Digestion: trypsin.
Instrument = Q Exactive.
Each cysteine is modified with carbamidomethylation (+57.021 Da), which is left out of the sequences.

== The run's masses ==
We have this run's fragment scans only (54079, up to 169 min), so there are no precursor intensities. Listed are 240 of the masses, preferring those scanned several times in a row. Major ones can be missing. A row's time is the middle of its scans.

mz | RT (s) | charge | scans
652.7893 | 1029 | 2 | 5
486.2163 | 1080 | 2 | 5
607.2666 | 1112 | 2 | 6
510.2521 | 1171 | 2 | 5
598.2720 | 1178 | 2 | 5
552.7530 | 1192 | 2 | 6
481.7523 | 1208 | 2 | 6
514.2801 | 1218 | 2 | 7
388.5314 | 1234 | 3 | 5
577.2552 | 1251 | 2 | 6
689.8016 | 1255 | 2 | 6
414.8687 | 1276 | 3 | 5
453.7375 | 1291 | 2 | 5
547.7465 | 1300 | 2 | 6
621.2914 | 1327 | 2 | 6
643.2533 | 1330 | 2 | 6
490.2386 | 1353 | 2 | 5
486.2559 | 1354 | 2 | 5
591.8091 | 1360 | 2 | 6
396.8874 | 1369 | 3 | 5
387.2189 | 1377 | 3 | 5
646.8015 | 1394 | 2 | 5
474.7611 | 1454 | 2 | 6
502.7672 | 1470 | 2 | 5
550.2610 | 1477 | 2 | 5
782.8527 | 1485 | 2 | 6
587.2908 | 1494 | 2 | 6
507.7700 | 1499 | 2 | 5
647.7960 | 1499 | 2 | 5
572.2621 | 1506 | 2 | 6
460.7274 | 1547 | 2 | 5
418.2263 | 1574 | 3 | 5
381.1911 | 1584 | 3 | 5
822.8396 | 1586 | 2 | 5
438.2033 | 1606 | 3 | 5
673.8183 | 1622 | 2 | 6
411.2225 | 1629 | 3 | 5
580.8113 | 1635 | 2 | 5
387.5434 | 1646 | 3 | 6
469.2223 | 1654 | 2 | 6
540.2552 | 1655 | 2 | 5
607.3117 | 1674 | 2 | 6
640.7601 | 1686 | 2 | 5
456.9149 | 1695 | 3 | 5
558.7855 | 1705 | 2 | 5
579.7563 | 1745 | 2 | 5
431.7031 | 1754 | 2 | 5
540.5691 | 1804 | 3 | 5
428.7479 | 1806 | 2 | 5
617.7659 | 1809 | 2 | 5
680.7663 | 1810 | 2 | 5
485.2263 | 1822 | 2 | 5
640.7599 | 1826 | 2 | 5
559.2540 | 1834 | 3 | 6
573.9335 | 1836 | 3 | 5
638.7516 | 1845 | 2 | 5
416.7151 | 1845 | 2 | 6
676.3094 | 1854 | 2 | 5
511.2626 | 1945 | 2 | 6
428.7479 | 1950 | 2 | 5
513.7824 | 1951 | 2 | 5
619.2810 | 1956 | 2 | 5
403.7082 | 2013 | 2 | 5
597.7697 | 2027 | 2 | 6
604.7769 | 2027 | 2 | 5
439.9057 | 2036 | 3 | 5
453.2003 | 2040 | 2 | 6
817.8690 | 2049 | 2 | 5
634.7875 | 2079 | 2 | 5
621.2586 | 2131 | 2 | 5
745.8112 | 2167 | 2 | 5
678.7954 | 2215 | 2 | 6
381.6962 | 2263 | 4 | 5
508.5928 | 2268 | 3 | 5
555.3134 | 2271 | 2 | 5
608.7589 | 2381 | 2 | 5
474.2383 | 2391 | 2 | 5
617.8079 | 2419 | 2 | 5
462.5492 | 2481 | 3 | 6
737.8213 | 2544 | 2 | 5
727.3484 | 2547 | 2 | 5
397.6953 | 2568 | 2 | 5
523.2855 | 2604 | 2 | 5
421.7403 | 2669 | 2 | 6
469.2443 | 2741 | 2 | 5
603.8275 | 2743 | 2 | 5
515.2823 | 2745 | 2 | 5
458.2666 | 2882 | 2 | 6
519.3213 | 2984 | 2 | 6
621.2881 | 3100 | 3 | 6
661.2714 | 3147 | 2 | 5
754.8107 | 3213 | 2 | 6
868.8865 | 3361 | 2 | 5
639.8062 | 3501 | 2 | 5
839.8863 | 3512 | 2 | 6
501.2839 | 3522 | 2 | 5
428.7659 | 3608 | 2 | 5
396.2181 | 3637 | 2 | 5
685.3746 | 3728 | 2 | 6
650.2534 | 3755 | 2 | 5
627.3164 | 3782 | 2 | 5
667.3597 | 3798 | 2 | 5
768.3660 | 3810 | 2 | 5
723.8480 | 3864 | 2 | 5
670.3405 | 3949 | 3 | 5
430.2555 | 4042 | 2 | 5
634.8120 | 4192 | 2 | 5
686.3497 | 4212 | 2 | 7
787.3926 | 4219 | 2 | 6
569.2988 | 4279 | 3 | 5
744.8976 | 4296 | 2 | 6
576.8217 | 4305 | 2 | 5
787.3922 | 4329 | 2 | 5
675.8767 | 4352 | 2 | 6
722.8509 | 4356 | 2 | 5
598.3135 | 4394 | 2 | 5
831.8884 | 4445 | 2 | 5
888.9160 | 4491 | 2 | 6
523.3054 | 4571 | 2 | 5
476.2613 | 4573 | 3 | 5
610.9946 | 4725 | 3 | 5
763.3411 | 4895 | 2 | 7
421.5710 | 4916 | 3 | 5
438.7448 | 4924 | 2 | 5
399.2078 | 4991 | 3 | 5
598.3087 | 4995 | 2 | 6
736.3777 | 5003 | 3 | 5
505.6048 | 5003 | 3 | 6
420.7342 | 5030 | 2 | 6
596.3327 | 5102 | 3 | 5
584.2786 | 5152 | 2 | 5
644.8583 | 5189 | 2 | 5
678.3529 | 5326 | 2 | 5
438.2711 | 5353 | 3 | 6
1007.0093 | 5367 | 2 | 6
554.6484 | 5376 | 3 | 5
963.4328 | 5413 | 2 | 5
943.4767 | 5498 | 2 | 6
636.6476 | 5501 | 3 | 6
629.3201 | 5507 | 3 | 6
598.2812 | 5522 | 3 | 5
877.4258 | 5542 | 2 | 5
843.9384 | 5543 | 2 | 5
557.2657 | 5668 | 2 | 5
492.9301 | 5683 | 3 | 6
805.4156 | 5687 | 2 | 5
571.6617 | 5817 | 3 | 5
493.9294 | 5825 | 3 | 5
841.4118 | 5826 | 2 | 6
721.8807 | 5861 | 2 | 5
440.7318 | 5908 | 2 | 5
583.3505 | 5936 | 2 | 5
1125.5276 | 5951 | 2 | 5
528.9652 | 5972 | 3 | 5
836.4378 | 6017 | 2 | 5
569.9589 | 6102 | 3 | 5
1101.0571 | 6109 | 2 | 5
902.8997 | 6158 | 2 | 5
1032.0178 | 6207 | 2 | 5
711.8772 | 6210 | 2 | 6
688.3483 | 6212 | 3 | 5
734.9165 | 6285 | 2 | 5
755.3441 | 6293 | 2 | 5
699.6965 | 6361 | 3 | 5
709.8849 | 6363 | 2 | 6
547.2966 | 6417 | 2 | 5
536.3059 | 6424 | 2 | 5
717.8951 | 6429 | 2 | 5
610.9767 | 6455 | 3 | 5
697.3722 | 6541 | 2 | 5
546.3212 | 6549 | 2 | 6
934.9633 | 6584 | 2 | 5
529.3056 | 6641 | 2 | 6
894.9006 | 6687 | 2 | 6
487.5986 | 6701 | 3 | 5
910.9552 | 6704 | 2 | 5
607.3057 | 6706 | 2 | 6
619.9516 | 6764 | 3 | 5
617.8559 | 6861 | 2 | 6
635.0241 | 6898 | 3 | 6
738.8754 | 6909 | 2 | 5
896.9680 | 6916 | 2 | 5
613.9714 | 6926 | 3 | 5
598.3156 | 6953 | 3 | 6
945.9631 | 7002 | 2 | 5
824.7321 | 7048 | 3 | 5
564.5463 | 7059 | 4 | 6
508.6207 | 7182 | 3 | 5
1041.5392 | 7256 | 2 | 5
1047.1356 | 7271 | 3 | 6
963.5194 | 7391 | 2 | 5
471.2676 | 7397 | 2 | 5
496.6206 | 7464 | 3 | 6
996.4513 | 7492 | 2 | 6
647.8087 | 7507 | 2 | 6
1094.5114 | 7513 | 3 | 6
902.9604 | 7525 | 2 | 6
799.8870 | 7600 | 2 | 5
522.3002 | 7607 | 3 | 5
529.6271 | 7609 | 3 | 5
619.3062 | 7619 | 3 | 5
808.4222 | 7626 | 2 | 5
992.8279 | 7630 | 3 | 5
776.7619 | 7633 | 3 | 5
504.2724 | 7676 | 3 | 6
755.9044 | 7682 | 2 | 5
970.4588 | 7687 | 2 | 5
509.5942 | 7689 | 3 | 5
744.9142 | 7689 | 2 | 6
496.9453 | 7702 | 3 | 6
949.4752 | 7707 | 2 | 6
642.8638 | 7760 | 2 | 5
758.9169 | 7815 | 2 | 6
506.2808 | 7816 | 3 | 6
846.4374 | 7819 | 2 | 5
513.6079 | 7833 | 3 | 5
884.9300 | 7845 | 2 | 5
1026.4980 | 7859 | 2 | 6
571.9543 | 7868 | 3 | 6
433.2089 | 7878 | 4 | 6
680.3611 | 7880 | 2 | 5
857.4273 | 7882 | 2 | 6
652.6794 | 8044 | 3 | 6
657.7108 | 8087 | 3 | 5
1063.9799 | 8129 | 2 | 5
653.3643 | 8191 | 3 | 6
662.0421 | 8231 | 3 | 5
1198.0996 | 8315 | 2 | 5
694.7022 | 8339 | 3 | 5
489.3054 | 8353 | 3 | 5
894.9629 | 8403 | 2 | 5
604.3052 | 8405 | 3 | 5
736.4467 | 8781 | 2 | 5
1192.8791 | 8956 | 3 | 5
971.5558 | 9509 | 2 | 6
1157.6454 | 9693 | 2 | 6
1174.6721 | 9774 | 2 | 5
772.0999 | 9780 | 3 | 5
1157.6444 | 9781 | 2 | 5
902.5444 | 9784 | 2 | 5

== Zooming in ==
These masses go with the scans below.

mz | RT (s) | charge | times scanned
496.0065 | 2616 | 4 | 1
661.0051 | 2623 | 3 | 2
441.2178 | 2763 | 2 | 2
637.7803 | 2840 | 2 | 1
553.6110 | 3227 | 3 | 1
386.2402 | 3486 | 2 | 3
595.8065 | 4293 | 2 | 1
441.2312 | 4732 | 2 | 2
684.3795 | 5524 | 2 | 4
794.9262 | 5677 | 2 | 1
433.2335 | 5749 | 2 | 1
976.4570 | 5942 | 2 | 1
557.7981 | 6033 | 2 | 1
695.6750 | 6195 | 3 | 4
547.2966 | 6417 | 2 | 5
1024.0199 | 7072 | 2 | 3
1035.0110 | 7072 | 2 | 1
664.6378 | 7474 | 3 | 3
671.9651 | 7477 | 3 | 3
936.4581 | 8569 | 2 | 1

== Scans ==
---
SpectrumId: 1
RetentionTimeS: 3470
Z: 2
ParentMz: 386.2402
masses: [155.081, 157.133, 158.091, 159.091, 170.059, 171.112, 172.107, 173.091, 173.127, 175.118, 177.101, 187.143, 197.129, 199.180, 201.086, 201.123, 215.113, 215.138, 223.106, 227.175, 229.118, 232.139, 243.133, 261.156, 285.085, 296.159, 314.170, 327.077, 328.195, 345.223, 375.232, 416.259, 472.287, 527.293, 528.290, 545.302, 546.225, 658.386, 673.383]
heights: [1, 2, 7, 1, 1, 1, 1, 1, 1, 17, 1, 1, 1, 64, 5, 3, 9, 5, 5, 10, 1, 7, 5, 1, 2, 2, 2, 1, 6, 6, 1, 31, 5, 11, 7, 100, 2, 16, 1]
Proposed peptide: LLEALGR
Chance of being right: 50%
Next best: ILEALGR, 50%
Mass alone cannot separate the I and L versions.
Explained peaks, taking the likeliest candidate: 158.091 y1-NH3+ | 171.112 int(LG) | 173.091 int(EA-CO) | 175.118 y1+ | 199.180 a2+ | 201.086 int(EA) | 215.113 y2-NH3+ | 215.138 int(LE-CO) | 227.175 b2+ | 232.139 y2+ | 243.133 int(LE) | 296.159 int(LEA-H2O) | 314.170 int(LEA) | 328.195 y3-NH3+ | 345.223 y3+ | 416.259 y4+ | 527.293 y5-H2O+ | 545.302 y5+ | 658.386 y6+

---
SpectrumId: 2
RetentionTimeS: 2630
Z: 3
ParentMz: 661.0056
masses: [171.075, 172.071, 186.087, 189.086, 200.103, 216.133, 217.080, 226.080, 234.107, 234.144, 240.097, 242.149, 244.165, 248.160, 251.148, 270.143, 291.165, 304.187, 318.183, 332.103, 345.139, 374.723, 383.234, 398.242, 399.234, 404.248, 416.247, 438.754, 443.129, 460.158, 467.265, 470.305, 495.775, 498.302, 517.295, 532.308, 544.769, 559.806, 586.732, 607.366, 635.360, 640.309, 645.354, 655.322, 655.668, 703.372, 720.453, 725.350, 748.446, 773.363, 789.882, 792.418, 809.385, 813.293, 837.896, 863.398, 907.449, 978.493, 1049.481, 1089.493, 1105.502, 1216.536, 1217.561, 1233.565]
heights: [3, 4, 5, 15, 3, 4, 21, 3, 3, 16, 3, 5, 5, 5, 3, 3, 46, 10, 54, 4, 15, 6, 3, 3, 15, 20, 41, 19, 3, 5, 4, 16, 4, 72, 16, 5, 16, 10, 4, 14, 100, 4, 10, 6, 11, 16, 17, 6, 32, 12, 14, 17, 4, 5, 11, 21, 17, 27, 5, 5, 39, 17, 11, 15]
Proposed peptide: REILHVQGGQCGNQIGSK
Chance of being right: 99%
Next best: none
Explained peaks: 216.133 y2-H2O+ | 234.144 y2+ | 291.165 y3+ | 332.103 int(CGN) | 374.723 b6++ | 399.234 b3+ | 404.248 y4+ | 438.754 b7++ | 460.158 int(QCGN) | 467.265 b8++ | 495.775 b9++ | 532.308 y5+ | 559.806 b10++ | 655.322 parent-NH3+++ | 703.372 y7+ | 720.453 a6+ | 725.350 b13++ | 748.446 b6+ | 863.398 y8+ | 1105.502 y11+ | 1216.536 y12-NH3+ | 1233.565 y12+

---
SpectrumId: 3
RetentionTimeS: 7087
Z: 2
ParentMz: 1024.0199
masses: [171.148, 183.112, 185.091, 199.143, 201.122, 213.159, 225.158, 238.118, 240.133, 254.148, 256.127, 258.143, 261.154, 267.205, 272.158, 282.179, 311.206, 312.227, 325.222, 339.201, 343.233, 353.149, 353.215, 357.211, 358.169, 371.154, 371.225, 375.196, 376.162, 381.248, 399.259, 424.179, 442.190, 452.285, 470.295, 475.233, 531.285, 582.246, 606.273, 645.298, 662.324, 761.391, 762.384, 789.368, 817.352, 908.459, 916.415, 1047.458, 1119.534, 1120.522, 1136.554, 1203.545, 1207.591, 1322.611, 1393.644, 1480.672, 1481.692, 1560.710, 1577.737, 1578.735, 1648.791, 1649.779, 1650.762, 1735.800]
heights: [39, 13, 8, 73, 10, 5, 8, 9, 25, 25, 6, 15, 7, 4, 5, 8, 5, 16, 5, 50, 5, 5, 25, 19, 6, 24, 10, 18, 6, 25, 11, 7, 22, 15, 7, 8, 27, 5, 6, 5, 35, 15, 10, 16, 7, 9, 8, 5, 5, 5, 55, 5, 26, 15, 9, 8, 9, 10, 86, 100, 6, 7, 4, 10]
Proposed peptide: VVISAPSADAPMFVMGVNNK
Chance of being right: 99%
Next best: none
Explained peaks: 171.148 a2+ | 183.112 int(IS-H2O) | 185.091 int(PS) | 199.143 b2+ | 201.122 int(IS) | 213.159 int(VI) | 238.118 int(SAP-H2O) | 254.148 int(ISA-H2O) | 256.127 int(SAP) | 261.154 y2+ | 272.158 int(ISA) | 312.227 b3+ | 358.169 y3-NH3+ | 371.154 int(PSAD) | 371.225 int(VISA) | 375.196 y3+ | 381.248 b4-H2O+ | 399.259 b4+ | 442.190 int(PSADA) | 452.285 b5-H2O+ | 470.295 b5+ | 475.233 int(PMFV) | 531.285 y5+ | 606.273 int(PMFVM) | 645.298 y6-NH3+ | 662.324 y6+ | 761.391 y7+ | 789.368 y15++ | 908.459 y8+ | 1119.534 y10-NH3+ | 1136.554 y10+ | 1207.591 y11+ | 1322.611 y12+ | 1393.644 y13+ | 1480.672 y14+ | 1560.710 y15-NH3+ | 1577.737 y15+ | 1578.735 y15+ M+1 | 1648.791 y16+ | 1735.800 y17+

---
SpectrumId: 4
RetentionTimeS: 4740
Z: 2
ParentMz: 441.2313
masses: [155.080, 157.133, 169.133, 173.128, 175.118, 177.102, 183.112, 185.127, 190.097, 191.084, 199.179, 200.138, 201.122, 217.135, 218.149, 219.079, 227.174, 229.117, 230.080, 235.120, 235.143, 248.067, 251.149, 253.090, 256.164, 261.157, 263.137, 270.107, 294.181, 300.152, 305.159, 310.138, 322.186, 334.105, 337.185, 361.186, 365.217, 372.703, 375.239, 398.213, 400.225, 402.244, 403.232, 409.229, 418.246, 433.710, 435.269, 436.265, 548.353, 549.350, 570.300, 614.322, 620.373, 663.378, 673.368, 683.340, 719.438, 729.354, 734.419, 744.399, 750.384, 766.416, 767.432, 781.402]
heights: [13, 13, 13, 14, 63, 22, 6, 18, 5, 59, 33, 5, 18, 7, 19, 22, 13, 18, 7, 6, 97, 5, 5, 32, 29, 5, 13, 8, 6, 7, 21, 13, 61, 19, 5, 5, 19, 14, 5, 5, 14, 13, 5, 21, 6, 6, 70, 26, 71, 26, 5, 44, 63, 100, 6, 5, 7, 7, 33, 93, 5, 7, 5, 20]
Proposed peptide: M[Oxidation]ADILFR
Chance of being right: 99%
Next best: none
Explained peaks: 155.080 b2-CH4SO+ | 175.118 y1+ | 191.084 a2+ | 219.079 b2+ | 270.107 b3-CH4SO+ | 300.152 int(ADI) | 305.159 y2-NH3+ | 322.186 y2+ | 334.105 b3+ | 409.229 parent-CH4SO++ | 418.246 y3-NH3+ | 435.269 y3+ | 548.353 y4+ | 663.378 y5+ | 734.419 y6+

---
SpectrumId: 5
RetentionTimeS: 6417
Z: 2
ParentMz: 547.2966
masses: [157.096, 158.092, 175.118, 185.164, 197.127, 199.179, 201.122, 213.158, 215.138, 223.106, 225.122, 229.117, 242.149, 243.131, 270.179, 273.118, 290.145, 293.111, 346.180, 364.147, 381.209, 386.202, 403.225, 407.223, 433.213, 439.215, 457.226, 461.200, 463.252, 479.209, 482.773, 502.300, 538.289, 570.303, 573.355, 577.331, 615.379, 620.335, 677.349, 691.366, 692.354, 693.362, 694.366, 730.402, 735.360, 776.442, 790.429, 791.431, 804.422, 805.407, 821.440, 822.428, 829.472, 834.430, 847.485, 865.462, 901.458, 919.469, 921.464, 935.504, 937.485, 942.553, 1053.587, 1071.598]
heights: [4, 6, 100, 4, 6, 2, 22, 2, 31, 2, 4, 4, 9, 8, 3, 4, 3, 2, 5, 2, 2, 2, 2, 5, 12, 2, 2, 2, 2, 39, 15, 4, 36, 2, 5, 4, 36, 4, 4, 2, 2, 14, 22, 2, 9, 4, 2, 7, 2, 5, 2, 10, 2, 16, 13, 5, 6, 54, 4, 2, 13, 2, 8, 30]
Proposed peptide: EIVDLVLDR with a sodium ion in place of a proton (+21.982 Da); the site is not settled
Chance of being right: 90%
Next best: none
Explained peaks: 158.092 y1-NH3+ | 175.118 y1+ | 185.164 int(IV-CO) | 201.122 int(DL-CO) | 213.158 int(IV) | 229.117 int(DL) | 273.118 y2-NH3+ | 290.145 y2+ | 386.202 y3-NH3+ | 403.225 y3+ | 461.200 b4-H2O+ | 479.209 b4+ | 502.300 y4+ | 538.289 parent-H2O++ | 615.379 y5+ | 691.366 b6+ | 730.402 y6+ | 829.472 y7+ | 901.458 b8-H2O+ | 919.469 b8+ | 942.553 y8+

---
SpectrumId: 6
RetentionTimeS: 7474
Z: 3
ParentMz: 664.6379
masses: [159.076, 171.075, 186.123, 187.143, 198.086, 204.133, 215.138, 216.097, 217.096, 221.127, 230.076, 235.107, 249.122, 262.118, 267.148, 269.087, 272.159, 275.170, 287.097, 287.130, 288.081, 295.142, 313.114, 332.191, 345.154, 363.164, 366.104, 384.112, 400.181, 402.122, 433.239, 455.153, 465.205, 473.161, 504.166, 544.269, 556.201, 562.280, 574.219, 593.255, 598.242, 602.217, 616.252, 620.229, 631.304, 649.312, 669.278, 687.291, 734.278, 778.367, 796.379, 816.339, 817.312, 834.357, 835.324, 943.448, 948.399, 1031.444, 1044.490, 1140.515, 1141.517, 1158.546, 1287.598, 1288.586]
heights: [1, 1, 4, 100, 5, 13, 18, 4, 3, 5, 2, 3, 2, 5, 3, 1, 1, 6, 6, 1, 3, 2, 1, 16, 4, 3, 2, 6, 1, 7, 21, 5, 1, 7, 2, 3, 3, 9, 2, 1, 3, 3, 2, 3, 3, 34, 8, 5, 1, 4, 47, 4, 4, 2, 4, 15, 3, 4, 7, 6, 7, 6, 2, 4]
Proposed peptide: TIGGGDDAFNTFFSETGAGK
Chance of being right: 99%
Next best: none
Explained peaks: 159.076 int(TG) | 186.123 y2-H2O+ | 187.143 a2+ | 198.086 int(NT-H2O) | 204.133 y2+ | 215.138 b2+ | 216.097 int(NT) | 217.096 int(FS-H2O) | 221.127 int(TF-CO) | 230.076 int(GGD) | 235.107 int(FS) | 249.122 int(TF) | 262.118 int(FN) | 267.148 int(FF-CO) | 272.159 b3+ | 275.170 y3+ | 287.097 int(GGGD) | 288.081 int(GDD) | 295.142 int(FF) | 332.191 y4+ | 345.154 int(FNT-H2O) | 363.164 int(FNT) | 433.239 y5+ | 544.269 y6-H2O+ | 562.280 y6+ | 593.255 y18+++ | 598.242 b7-H2O+ | 616.252 b7+ | 631.304 y7-H2O+ | 649.312 y7+ | 669.278 b8-H2O+ | 687.291 b8+ | 778.367 y8-H2O+ | 796.379 y8+ | 834.357 b9+ | 943.448 y9+ | 948.399 b10+ | 1031.444 b11-H2O+ | 1044.490 y10+ | 1141.517 y11-NH3+ | 1158.546 y11+ | 1287.598 y12-H2O+ | 1288.586 y12-NH3+

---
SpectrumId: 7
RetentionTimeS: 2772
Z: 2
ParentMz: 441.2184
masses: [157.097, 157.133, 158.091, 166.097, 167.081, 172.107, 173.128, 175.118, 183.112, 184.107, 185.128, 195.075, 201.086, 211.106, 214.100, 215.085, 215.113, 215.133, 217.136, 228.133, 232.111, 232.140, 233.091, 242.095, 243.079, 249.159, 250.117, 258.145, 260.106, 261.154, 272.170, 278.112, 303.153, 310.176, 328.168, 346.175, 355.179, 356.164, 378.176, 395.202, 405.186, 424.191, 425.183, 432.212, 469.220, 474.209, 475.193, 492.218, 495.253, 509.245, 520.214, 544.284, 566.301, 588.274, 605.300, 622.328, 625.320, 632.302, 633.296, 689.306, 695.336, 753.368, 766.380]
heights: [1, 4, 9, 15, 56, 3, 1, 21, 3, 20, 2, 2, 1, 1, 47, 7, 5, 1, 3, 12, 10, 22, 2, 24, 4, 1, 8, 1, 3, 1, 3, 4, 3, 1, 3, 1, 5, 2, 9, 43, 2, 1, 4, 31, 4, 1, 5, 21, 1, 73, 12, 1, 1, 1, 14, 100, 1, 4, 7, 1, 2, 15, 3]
Proposed peptide: QMLNYGR
Chance of being right: 99%
Next best: none
Explained peaks: 158.091 y1-NH3+ | 175.118 y1+ | 215.113 y2-NH3+ | 228.133 int(LN) | 232.111 a2+ | 232.140 y2+ | 242.095 b2-H2O+ | 243.079 b2-NH3+ | 250.117 int(NY-CO) | 260.106 b2+ | 278.112 int(NY) | 303.153 y5-NH3++ | 355.179 b3-H2O+ | 356.164 b3-NH3+ | 378.176 y3-NH3+ | 395.202 y3+ | 432.212 parent-H2O++ | 469.220 b4-H2O+ | 492.218 y4-NH3+ | 509.245 y4+ | 605.300 y5-NH3+ | 622.328 y5+ | 689.306 b6-H2O+ | 753.368 y6+

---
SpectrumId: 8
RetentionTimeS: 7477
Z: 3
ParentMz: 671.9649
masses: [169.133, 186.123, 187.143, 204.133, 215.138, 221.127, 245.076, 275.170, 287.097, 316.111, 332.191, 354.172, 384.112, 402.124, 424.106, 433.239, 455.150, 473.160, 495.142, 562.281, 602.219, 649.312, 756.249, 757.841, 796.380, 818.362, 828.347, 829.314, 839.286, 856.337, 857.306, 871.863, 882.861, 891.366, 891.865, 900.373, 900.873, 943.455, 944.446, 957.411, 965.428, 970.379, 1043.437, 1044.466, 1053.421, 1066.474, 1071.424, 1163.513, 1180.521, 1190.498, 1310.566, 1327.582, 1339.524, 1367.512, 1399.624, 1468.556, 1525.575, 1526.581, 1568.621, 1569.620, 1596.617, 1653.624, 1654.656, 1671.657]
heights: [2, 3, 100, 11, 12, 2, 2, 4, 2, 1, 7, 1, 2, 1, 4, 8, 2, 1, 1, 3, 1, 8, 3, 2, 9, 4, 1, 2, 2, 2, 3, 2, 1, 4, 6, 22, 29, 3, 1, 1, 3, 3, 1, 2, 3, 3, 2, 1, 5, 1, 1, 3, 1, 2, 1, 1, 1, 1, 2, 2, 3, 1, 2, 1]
Against scan 6, this peptide measures about 21.98 Da heavier. The peaks in common include scan 6's y2+, y3+, y4+, y5+, y6+, y7+, y8+ and y9+. Shifted by that mass: that scan's b9+ to 856.337, b10+ to 970.379.
Proposed peptide: TIGGGDDAFNTFFSETGAGK plus a sodium ion in place of a proton (+21.982 Da), site not determined
Chance of being right: 90%
Next best: none
Explained peaks: 186.123 y2-H2O+ | 187.143 a2+ | 204.133 y2+ | 215.138 b2+ | 275.170 y3+ | 332.191 y4+ | 433.239 y5+ | 562.281 y6+ | 649.312 y7+ | 796.380 y8+ | 828.347 a9+ | 856.337 b9+ | 871.863 y17++ | 891.366 y18-H2O++ | 891.865 y18-NH3++ | 900.373 y18++ | 900.873 y18++ M+1 | 943.455 y9+ | 970.379 b10+ | 1043.437 a11+ | 1053.421 b11-H2O+ | 1071.424 b11+

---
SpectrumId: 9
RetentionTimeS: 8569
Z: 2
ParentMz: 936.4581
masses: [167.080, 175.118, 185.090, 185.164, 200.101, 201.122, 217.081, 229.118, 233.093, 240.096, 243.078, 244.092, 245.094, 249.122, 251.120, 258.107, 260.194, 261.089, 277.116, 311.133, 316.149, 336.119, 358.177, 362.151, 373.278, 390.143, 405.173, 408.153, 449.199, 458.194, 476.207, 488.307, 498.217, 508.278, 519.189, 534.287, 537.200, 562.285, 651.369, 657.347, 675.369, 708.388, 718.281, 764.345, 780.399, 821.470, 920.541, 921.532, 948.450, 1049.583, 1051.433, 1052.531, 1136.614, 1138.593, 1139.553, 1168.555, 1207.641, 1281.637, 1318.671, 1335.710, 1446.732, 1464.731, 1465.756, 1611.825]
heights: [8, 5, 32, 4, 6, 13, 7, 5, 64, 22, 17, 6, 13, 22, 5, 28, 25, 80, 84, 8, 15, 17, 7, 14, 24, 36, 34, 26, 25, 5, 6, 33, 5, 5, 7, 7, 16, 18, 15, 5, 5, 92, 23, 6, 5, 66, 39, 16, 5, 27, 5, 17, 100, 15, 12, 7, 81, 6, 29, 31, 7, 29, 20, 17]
Proposed peptide: unidentified

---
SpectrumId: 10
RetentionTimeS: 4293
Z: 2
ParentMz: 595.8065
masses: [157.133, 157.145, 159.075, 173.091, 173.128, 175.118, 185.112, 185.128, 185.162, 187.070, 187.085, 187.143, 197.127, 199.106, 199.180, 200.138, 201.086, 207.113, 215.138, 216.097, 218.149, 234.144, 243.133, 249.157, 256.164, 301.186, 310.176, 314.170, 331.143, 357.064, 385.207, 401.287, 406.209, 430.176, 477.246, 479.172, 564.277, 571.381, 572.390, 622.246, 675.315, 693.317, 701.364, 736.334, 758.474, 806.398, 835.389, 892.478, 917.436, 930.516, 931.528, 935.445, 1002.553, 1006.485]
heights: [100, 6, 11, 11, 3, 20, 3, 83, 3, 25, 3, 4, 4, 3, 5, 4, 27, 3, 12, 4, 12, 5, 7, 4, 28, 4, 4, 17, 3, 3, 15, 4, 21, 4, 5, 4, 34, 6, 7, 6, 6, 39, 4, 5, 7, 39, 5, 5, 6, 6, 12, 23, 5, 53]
Proposed peptide: ALAELEGTGMAK
Chance of being right: 99%
Next best: none
Explained peaks: 157.133 a2+ | 159.075 int(GT) | 173.091 int(AE-CO) | 185.128 b2+ | 187.070 int(EG) | 200.138 y2-H2O+ | 201.086 int(AE) | 215.138 int(EL-CO) | 216.097 int(GTG) | 218.149 y2+ | 243.133 int(EL) | 256.164 b3+ | 314.170 int(LAE) | 385.207 b4+ | 406.209 y4+ | 564.277 y6+ | 675.315 y7-H2O+ | 693.317 y7+ | 806.398 y8+ | 917.436 y9-H2O+ | 935.445 y9+ | 1006.485 y10+

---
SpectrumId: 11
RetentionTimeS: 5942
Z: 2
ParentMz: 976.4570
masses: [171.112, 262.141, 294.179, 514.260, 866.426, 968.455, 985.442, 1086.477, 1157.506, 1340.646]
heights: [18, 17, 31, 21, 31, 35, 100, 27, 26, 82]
Proposed peptide: unknown

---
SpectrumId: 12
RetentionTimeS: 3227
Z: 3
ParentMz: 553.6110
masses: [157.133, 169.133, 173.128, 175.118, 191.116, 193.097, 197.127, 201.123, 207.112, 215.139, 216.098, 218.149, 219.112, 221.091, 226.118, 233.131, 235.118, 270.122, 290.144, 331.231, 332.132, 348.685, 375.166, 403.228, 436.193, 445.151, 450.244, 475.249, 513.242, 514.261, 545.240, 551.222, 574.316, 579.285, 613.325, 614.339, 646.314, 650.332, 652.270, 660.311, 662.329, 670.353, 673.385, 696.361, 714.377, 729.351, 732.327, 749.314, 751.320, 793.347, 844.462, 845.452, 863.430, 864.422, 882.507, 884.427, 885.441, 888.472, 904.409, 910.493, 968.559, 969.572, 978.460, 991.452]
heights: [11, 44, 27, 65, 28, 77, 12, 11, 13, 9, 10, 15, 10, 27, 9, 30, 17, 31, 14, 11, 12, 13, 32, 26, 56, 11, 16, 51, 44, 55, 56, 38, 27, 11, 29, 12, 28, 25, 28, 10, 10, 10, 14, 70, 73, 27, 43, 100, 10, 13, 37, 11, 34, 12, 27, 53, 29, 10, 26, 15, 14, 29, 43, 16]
Proposed peptide: RIEDVTPVPTDCTR
Chance of being right: 99%
Next best: none
Explained peaks: 175.118 y1+ | 191.116 b3-H2O++ | 348.685 b6-H2O++ | 375.166 y6++ | 436.193 y3+ | 514.261 b4+ | 551.222 y4+ | 613.325 b5+ | 652.270 y5+ | 696.361 b6-H2O+ | 714.377 b6+ | 749.314 y6+ | 882.507 a8+ | 910.493 b8+

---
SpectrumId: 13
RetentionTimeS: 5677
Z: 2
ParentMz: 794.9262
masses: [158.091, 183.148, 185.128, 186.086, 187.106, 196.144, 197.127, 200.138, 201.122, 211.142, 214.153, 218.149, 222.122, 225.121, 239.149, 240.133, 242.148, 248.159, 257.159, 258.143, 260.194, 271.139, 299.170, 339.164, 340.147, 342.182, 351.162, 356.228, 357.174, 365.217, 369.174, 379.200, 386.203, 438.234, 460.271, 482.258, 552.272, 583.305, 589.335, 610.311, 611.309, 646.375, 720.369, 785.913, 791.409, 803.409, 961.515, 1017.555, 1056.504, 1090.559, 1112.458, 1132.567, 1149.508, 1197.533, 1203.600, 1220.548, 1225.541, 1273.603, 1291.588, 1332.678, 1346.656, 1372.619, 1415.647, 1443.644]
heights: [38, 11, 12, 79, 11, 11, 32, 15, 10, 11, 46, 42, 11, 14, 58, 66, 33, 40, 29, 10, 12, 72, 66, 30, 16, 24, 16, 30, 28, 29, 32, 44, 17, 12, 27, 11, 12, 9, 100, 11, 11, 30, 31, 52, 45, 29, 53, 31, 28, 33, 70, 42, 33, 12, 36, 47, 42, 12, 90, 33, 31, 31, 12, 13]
Proposed peptide: QKALEQ[Deamidated]VAMPIMTK
Chance of being right: 65%
Next best: none
Explained peaks: 239.149 b2-H2O+ | 240.133 b2-NH3+ | 248.159 y2+ | 257.159 b2+ | 342.182 int(MPI) | 379.200 y3+ | 589.335 y5+ | 720.369 y6+ | 785.913 parent-H2O++ | 791.409 y7+ | 1332.678 y12+

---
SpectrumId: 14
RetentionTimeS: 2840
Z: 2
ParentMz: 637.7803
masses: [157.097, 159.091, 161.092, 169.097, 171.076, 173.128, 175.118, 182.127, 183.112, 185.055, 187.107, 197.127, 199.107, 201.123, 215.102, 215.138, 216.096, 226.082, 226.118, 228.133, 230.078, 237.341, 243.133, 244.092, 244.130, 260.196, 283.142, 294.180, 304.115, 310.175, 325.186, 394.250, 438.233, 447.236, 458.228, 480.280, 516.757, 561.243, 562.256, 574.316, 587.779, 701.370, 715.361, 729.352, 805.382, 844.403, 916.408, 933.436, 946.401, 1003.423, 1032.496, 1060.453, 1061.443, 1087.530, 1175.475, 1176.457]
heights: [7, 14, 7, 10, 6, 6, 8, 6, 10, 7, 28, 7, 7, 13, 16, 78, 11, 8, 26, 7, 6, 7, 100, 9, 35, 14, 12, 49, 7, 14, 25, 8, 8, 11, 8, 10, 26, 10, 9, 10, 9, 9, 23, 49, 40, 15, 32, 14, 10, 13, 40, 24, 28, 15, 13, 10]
Proposed peptide: VDGGGCSGFQYK
Chance of being right: 90%
Next best: none
Explained peaks: 187.107 a2+ | 215.102 b2+ | 230.078 int(DGG) | 244.130 a3+ | 310.175 y2+ | 438.233 y3+ | 729.352 y6+ | 946.401 y8+ | 1003.423 y9+ | 1060.453 y10+ | 1175.475 y11+

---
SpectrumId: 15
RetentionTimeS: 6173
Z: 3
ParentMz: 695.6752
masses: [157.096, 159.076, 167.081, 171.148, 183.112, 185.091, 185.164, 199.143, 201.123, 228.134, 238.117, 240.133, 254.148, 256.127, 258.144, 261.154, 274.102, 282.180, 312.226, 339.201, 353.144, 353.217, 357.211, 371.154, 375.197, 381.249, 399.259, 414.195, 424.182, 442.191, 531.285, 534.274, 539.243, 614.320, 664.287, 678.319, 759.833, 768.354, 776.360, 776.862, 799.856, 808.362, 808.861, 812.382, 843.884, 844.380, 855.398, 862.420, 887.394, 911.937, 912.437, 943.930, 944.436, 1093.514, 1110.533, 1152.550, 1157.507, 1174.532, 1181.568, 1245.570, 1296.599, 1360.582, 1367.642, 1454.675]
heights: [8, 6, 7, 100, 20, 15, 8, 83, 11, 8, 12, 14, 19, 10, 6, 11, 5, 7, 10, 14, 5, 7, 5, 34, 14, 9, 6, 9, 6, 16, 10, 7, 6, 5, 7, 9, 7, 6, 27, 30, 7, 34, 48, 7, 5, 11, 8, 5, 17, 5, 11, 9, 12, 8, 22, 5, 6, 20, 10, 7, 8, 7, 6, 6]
Relative to scan 3, this peptide measures about 37.98 Da heavier. Shared peaks include that scan's b2+, b3+, b4+, y2+, y3+ and y5+. Shifted by that mass, divided by the ion's charge: scan 3's y12+ to 1360.582, y15++ to 808.362.
Proposed peptide: VVISAPSADAPMFVM[Oxidation]GVNNK with a sodium ion in place of a proton (+21.982 Da) (unlocalised)
Chance of being right: 85%
Next best: none
Explained peaks: 171.148 a2+ | 199.143 b2+ | 238.117 int(SAP-H2O) | 256.127 int(SAP) | 261.154 y2+ | 312.226 b3+ | 375.197 y3+ | 381.249 b4-H2O+ | 399.259 b4+ | 531.285 y5+ | 614.320 y6-CH4SO+ | 678.319 y6+ | 759.833 y14++ | 776.360 y15-CH4SO++ | 776.862 y15-CH4SO++ M+1 | 808.362 y15++ | 808.861 y15++ M+1 | 843.884 y16++ | 855.398 y17-CH4SO++ | 862.420 b9+ | 887.394 y17++ | 911.937 y18-CH4SO++ | 912.437 y18-CH4SO++ M+1 | 943.930 y18++ | 944.436 y18++ M+1 | 1152.550 y10+ | 1296.599 y12-CH4SO+ | 1360.582 y12+

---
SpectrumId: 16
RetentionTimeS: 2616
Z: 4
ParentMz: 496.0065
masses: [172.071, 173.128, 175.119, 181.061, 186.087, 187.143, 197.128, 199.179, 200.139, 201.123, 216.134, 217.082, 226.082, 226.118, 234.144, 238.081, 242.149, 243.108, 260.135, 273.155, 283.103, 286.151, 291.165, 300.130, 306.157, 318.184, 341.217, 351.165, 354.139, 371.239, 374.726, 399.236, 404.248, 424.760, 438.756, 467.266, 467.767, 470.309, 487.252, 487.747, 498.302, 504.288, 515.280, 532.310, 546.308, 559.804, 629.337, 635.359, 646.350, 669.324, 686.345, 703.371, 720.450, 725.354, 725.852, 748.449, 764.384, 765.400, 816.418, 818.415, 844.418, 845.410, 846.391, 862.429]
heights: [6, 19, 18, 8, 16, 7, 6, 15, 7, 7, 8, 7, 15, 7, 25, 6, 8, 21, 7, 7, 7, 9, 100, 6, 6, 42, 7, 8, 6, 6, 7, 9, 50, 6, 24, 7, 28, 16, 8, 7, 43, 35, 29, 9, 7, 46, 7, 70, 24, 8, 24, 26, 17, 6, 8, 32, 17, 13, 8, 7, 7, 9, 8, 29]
Same neutral mass as scan 2, in a different charge state and at about the same time. Recurring here: that scan's b8++, b10++, b13++, y2+, y3+, y4+, y5+ and y7+.
Proposed peptide: REILHVQGGQCGNQIGSK
Chance of being right: 99%
Next best: none
Explained peaks: 172.071 int(GN) | 186.087 int(QG) | 216.134 y2-H2O+ | 234.144 y2+ | 242.149 int(QI) | 243.108 int(NQ) | 273.155 y3-H2O+ | 286.151 b2+ | 291.165 y3+ | 300.130 int(GNQ) | 371.239 a3+ | 374.726 b6++ | 399.236 b3+ | 404.248 y4+ | 438.756 b7++ | 467.266 b8++ | 515.280 y5-NH3+ | 532.310 y5+ | 559.804 b10++ | 646.350 y6+ | 686.345 y7-NH3+ | 703.371 y7+ | 720.450 a6+ | 725.354 b13++ | 725.852 b13++ M+1 | 748.449 b6+

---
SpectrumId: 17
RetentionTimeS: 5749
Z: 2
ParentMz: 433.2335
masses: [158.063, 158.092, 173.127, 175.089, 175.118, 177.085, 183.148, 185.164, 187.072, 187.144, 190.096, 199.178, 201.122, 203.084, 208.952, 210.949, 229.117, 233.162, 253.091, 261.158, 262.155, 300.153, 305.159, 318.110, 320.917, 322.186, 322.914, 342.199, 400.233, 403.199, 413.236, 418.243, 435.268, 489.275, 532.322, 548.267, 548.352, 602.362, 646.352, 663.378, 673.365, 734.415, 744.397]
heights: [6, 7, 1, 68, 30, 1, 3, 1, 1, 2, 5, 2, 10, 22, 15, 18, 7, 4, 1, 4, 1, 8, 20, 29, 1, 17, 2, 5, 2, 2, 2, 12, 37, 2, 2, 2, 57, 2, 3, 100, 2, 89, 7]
Compared with scan 4, this peptide measures about 16.00 Da lighter. Shared peaks include that scan's y1+, y2+, y3+, y4+, y5+ and y6+. Moved by the same mass: that scan's b2+ to 203.084, b3+ to 318.110.
Proposed peptide: MADILFR
Chance of being right: 99%
Next best: none
Explained peaks: 158.092 y1-NH3+ | 175.089 a2+ | 175.118 y1+ | 187.072 int(AD) | 201.122 int(DI-CO) | 203.084 b2+ | 229.117 int(DI) | 233.162 int(LF-CO) | 261.158 int(LF) | 300.153 int(ADI) | 305.159 y2-NH3+ | 318.110 b3+ | 322.186 y2+ | 342.199 int(DIL) | 413.236 int(ADIL) | 418.243 y3-NH3+ | 435.268 y3+ | 548.352 y4+ | 646.352 y5-NH3+ | 663.378 y5+ | 734.415 y6+

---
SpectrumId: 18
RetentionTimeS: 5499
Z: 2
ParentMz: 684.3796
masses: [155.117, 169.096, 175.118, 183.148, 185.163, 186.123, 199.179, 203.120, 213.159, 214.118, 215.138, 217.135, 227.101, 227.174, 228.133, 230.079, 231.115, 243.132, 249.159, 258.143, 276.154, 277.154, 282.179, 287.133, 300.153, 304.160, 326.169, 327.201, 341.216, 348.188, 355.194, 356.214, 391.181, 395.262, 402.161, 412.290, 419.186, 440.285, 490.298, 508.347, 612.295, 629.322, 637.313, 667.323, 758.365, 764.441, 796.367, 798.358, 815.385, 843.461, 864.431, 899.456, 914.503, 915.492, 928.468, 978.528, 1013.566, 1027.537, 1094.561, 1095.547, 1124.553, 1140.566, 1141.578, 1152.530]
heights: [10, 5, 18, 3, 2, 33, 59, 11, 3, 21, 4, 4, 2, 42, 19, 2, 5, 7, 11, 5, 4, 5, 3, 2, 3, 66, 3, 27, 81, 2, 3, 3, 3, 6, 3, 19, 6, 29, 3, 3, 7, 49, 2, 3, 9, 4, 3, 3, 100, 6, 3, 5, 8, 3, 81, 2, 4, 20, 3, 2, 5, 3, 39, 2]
Proposed peptide: no confident match

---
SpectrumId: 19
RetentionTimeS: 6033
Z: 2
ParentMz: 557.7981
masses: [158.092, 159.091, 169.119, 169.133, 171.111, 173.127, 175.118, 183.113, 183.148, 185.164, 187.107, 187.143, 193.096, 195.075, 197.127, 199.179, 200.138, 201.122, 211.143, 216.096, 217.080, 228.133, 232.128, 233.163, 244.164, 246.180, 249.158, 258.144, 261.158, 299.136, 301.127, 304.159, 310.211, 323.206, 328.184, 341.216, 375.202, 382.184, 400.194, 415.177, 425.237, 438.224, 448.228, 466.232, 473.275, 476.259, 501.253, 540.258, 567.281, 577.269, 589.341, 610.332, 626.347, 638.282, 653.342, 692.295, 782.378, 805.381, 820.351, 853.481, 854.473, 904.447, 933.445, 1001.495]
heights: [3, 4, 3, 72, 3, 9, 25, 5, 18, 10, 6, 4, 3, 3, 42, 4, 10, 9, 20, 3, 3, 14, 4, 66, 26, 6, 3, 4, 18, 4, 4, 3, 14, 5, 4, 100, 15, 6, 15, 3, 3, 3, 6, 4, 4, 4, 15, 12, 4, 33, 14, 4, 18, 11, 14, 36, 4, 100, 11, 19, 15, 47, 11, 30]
Proposed peptide: no peptide assigned

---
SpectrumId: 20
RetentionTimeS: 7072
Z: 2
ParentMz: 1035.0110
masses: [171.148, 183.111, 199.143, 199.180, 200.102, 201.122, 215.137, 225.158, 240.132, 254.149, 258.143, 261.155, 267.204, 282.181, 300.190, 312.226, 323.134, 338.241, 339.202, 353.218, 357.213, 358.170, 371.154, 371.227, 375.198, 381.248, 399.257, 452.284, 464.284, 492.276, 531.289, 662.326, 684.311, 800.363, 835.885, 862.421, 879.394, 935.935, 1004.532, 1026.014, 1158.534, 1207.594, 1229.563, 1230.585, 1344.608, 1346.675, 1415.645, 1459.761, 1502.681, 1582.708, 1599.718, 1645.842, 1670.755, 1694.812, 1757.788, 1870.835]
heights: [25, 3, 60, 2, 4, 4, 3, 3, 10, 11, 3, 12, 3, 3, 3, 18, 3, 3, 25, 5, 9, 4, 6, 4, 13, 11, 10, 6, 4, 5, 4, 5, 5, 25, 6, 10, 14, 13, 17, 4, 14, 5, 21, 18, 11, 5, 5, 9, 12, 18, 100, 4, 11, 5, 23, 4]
Relative to scan 15, this peptide measures about 16.00 Da lighter. The peaks in common include scan 15's b2+, b3+, b4+, b9+, y2+, y3+ and y5+. Shifted by that mass, divided by the ion's charge: that scan's y6+ to 662.326, y12+ to 1344.608, y15++ to 800.363, y16++ to 835.885, y17++ to 879.394.
Proposed peptide: VVISAPSADAPMFVMGVNNK with a sodium ion in place of a proton (+21.982 Da); the site is not settled
Chance of being right: 90%
Next best: none
Explained peaks: 171.148 a2+ | 183.111 int(IS-H2O) | 199.143 b2+ | 201.122 int(IS) | 261.155 y2+ | 282.181 int(VIS-H2O) | 300.190 int(VIS) | 312.226 b3+ | 358.170 y3-NH3+ | 371.227 int(VISA) | 375.198 y3+ | 381.248 b4-H2O+ | 399.257 b4+ | 452.284 b5-H2O+ | 531.289 y5+ | 662.326 y6+ | 800.363 y15++ | 835.885 y16++ | 862.421 b9+ | 879.394 y17++ | 935.935 y18++ | 1026.014 parent-H2O++ | 1207.594 y11+ | 1344.608 y12+ | 1415.645 y13+ | 1502.681 y14+ | 1582.708 y15-NH3+ | 1599.718 y15+ | 1670.755 y16+ | 1694.812 b17+ | 1757.788 y17+

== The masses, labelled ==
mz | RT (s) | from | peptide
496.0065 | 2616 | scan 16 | REILHVQGGQCGNQIGSK
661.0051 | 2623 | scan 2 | REILHVQGGQCGNQIGSK
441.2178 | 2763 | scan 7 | QMLNYGR
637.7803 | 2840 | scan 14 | VDGGGCSGFQYK
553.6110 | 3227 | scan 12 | RIEDVTPVPTDCTR
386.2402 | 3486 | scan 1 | LLEALGR (I or L uncertain)
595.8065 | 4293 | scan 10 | ALAELEGTGMAK
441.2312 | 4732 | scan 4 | M[Oxidation]ADILFR
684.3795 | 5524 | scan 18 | not assigned
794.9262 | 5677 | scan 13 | QKALEQ[Deamidated]VAMPIMTK (uncertain)
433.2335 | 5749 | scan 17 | MADILFR
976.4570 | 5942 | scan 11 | not assigned
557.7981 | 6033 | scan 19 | not assigned
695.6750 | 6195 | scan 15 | VVISAPSADAPMFVM[Oxidation]GVNNK with a sodium ion in place of a proton (+21.982 Da) (unlocalised)
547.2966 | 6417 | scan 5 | EIVDLVLDR plus a sodium ion in place of a proton (+21.982 Da), site not determined
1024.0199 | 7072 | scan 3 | VVISAPSADAPMFVMGVNNK
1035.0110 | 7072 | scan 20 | VVISAPSADAPMFVMGVNNK + a sodium ion in place of a proton (+21.982 Da) (site open)
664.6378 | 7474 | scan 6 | TIGGGDDAFNTFFSETGAGK
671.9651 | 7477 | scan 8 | TIGGGDDAFNTFFSETGAGK and a sodium ion in place of a proton (+21.982 Da), position not fixed by the fragments
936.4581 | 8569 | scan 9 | not assigned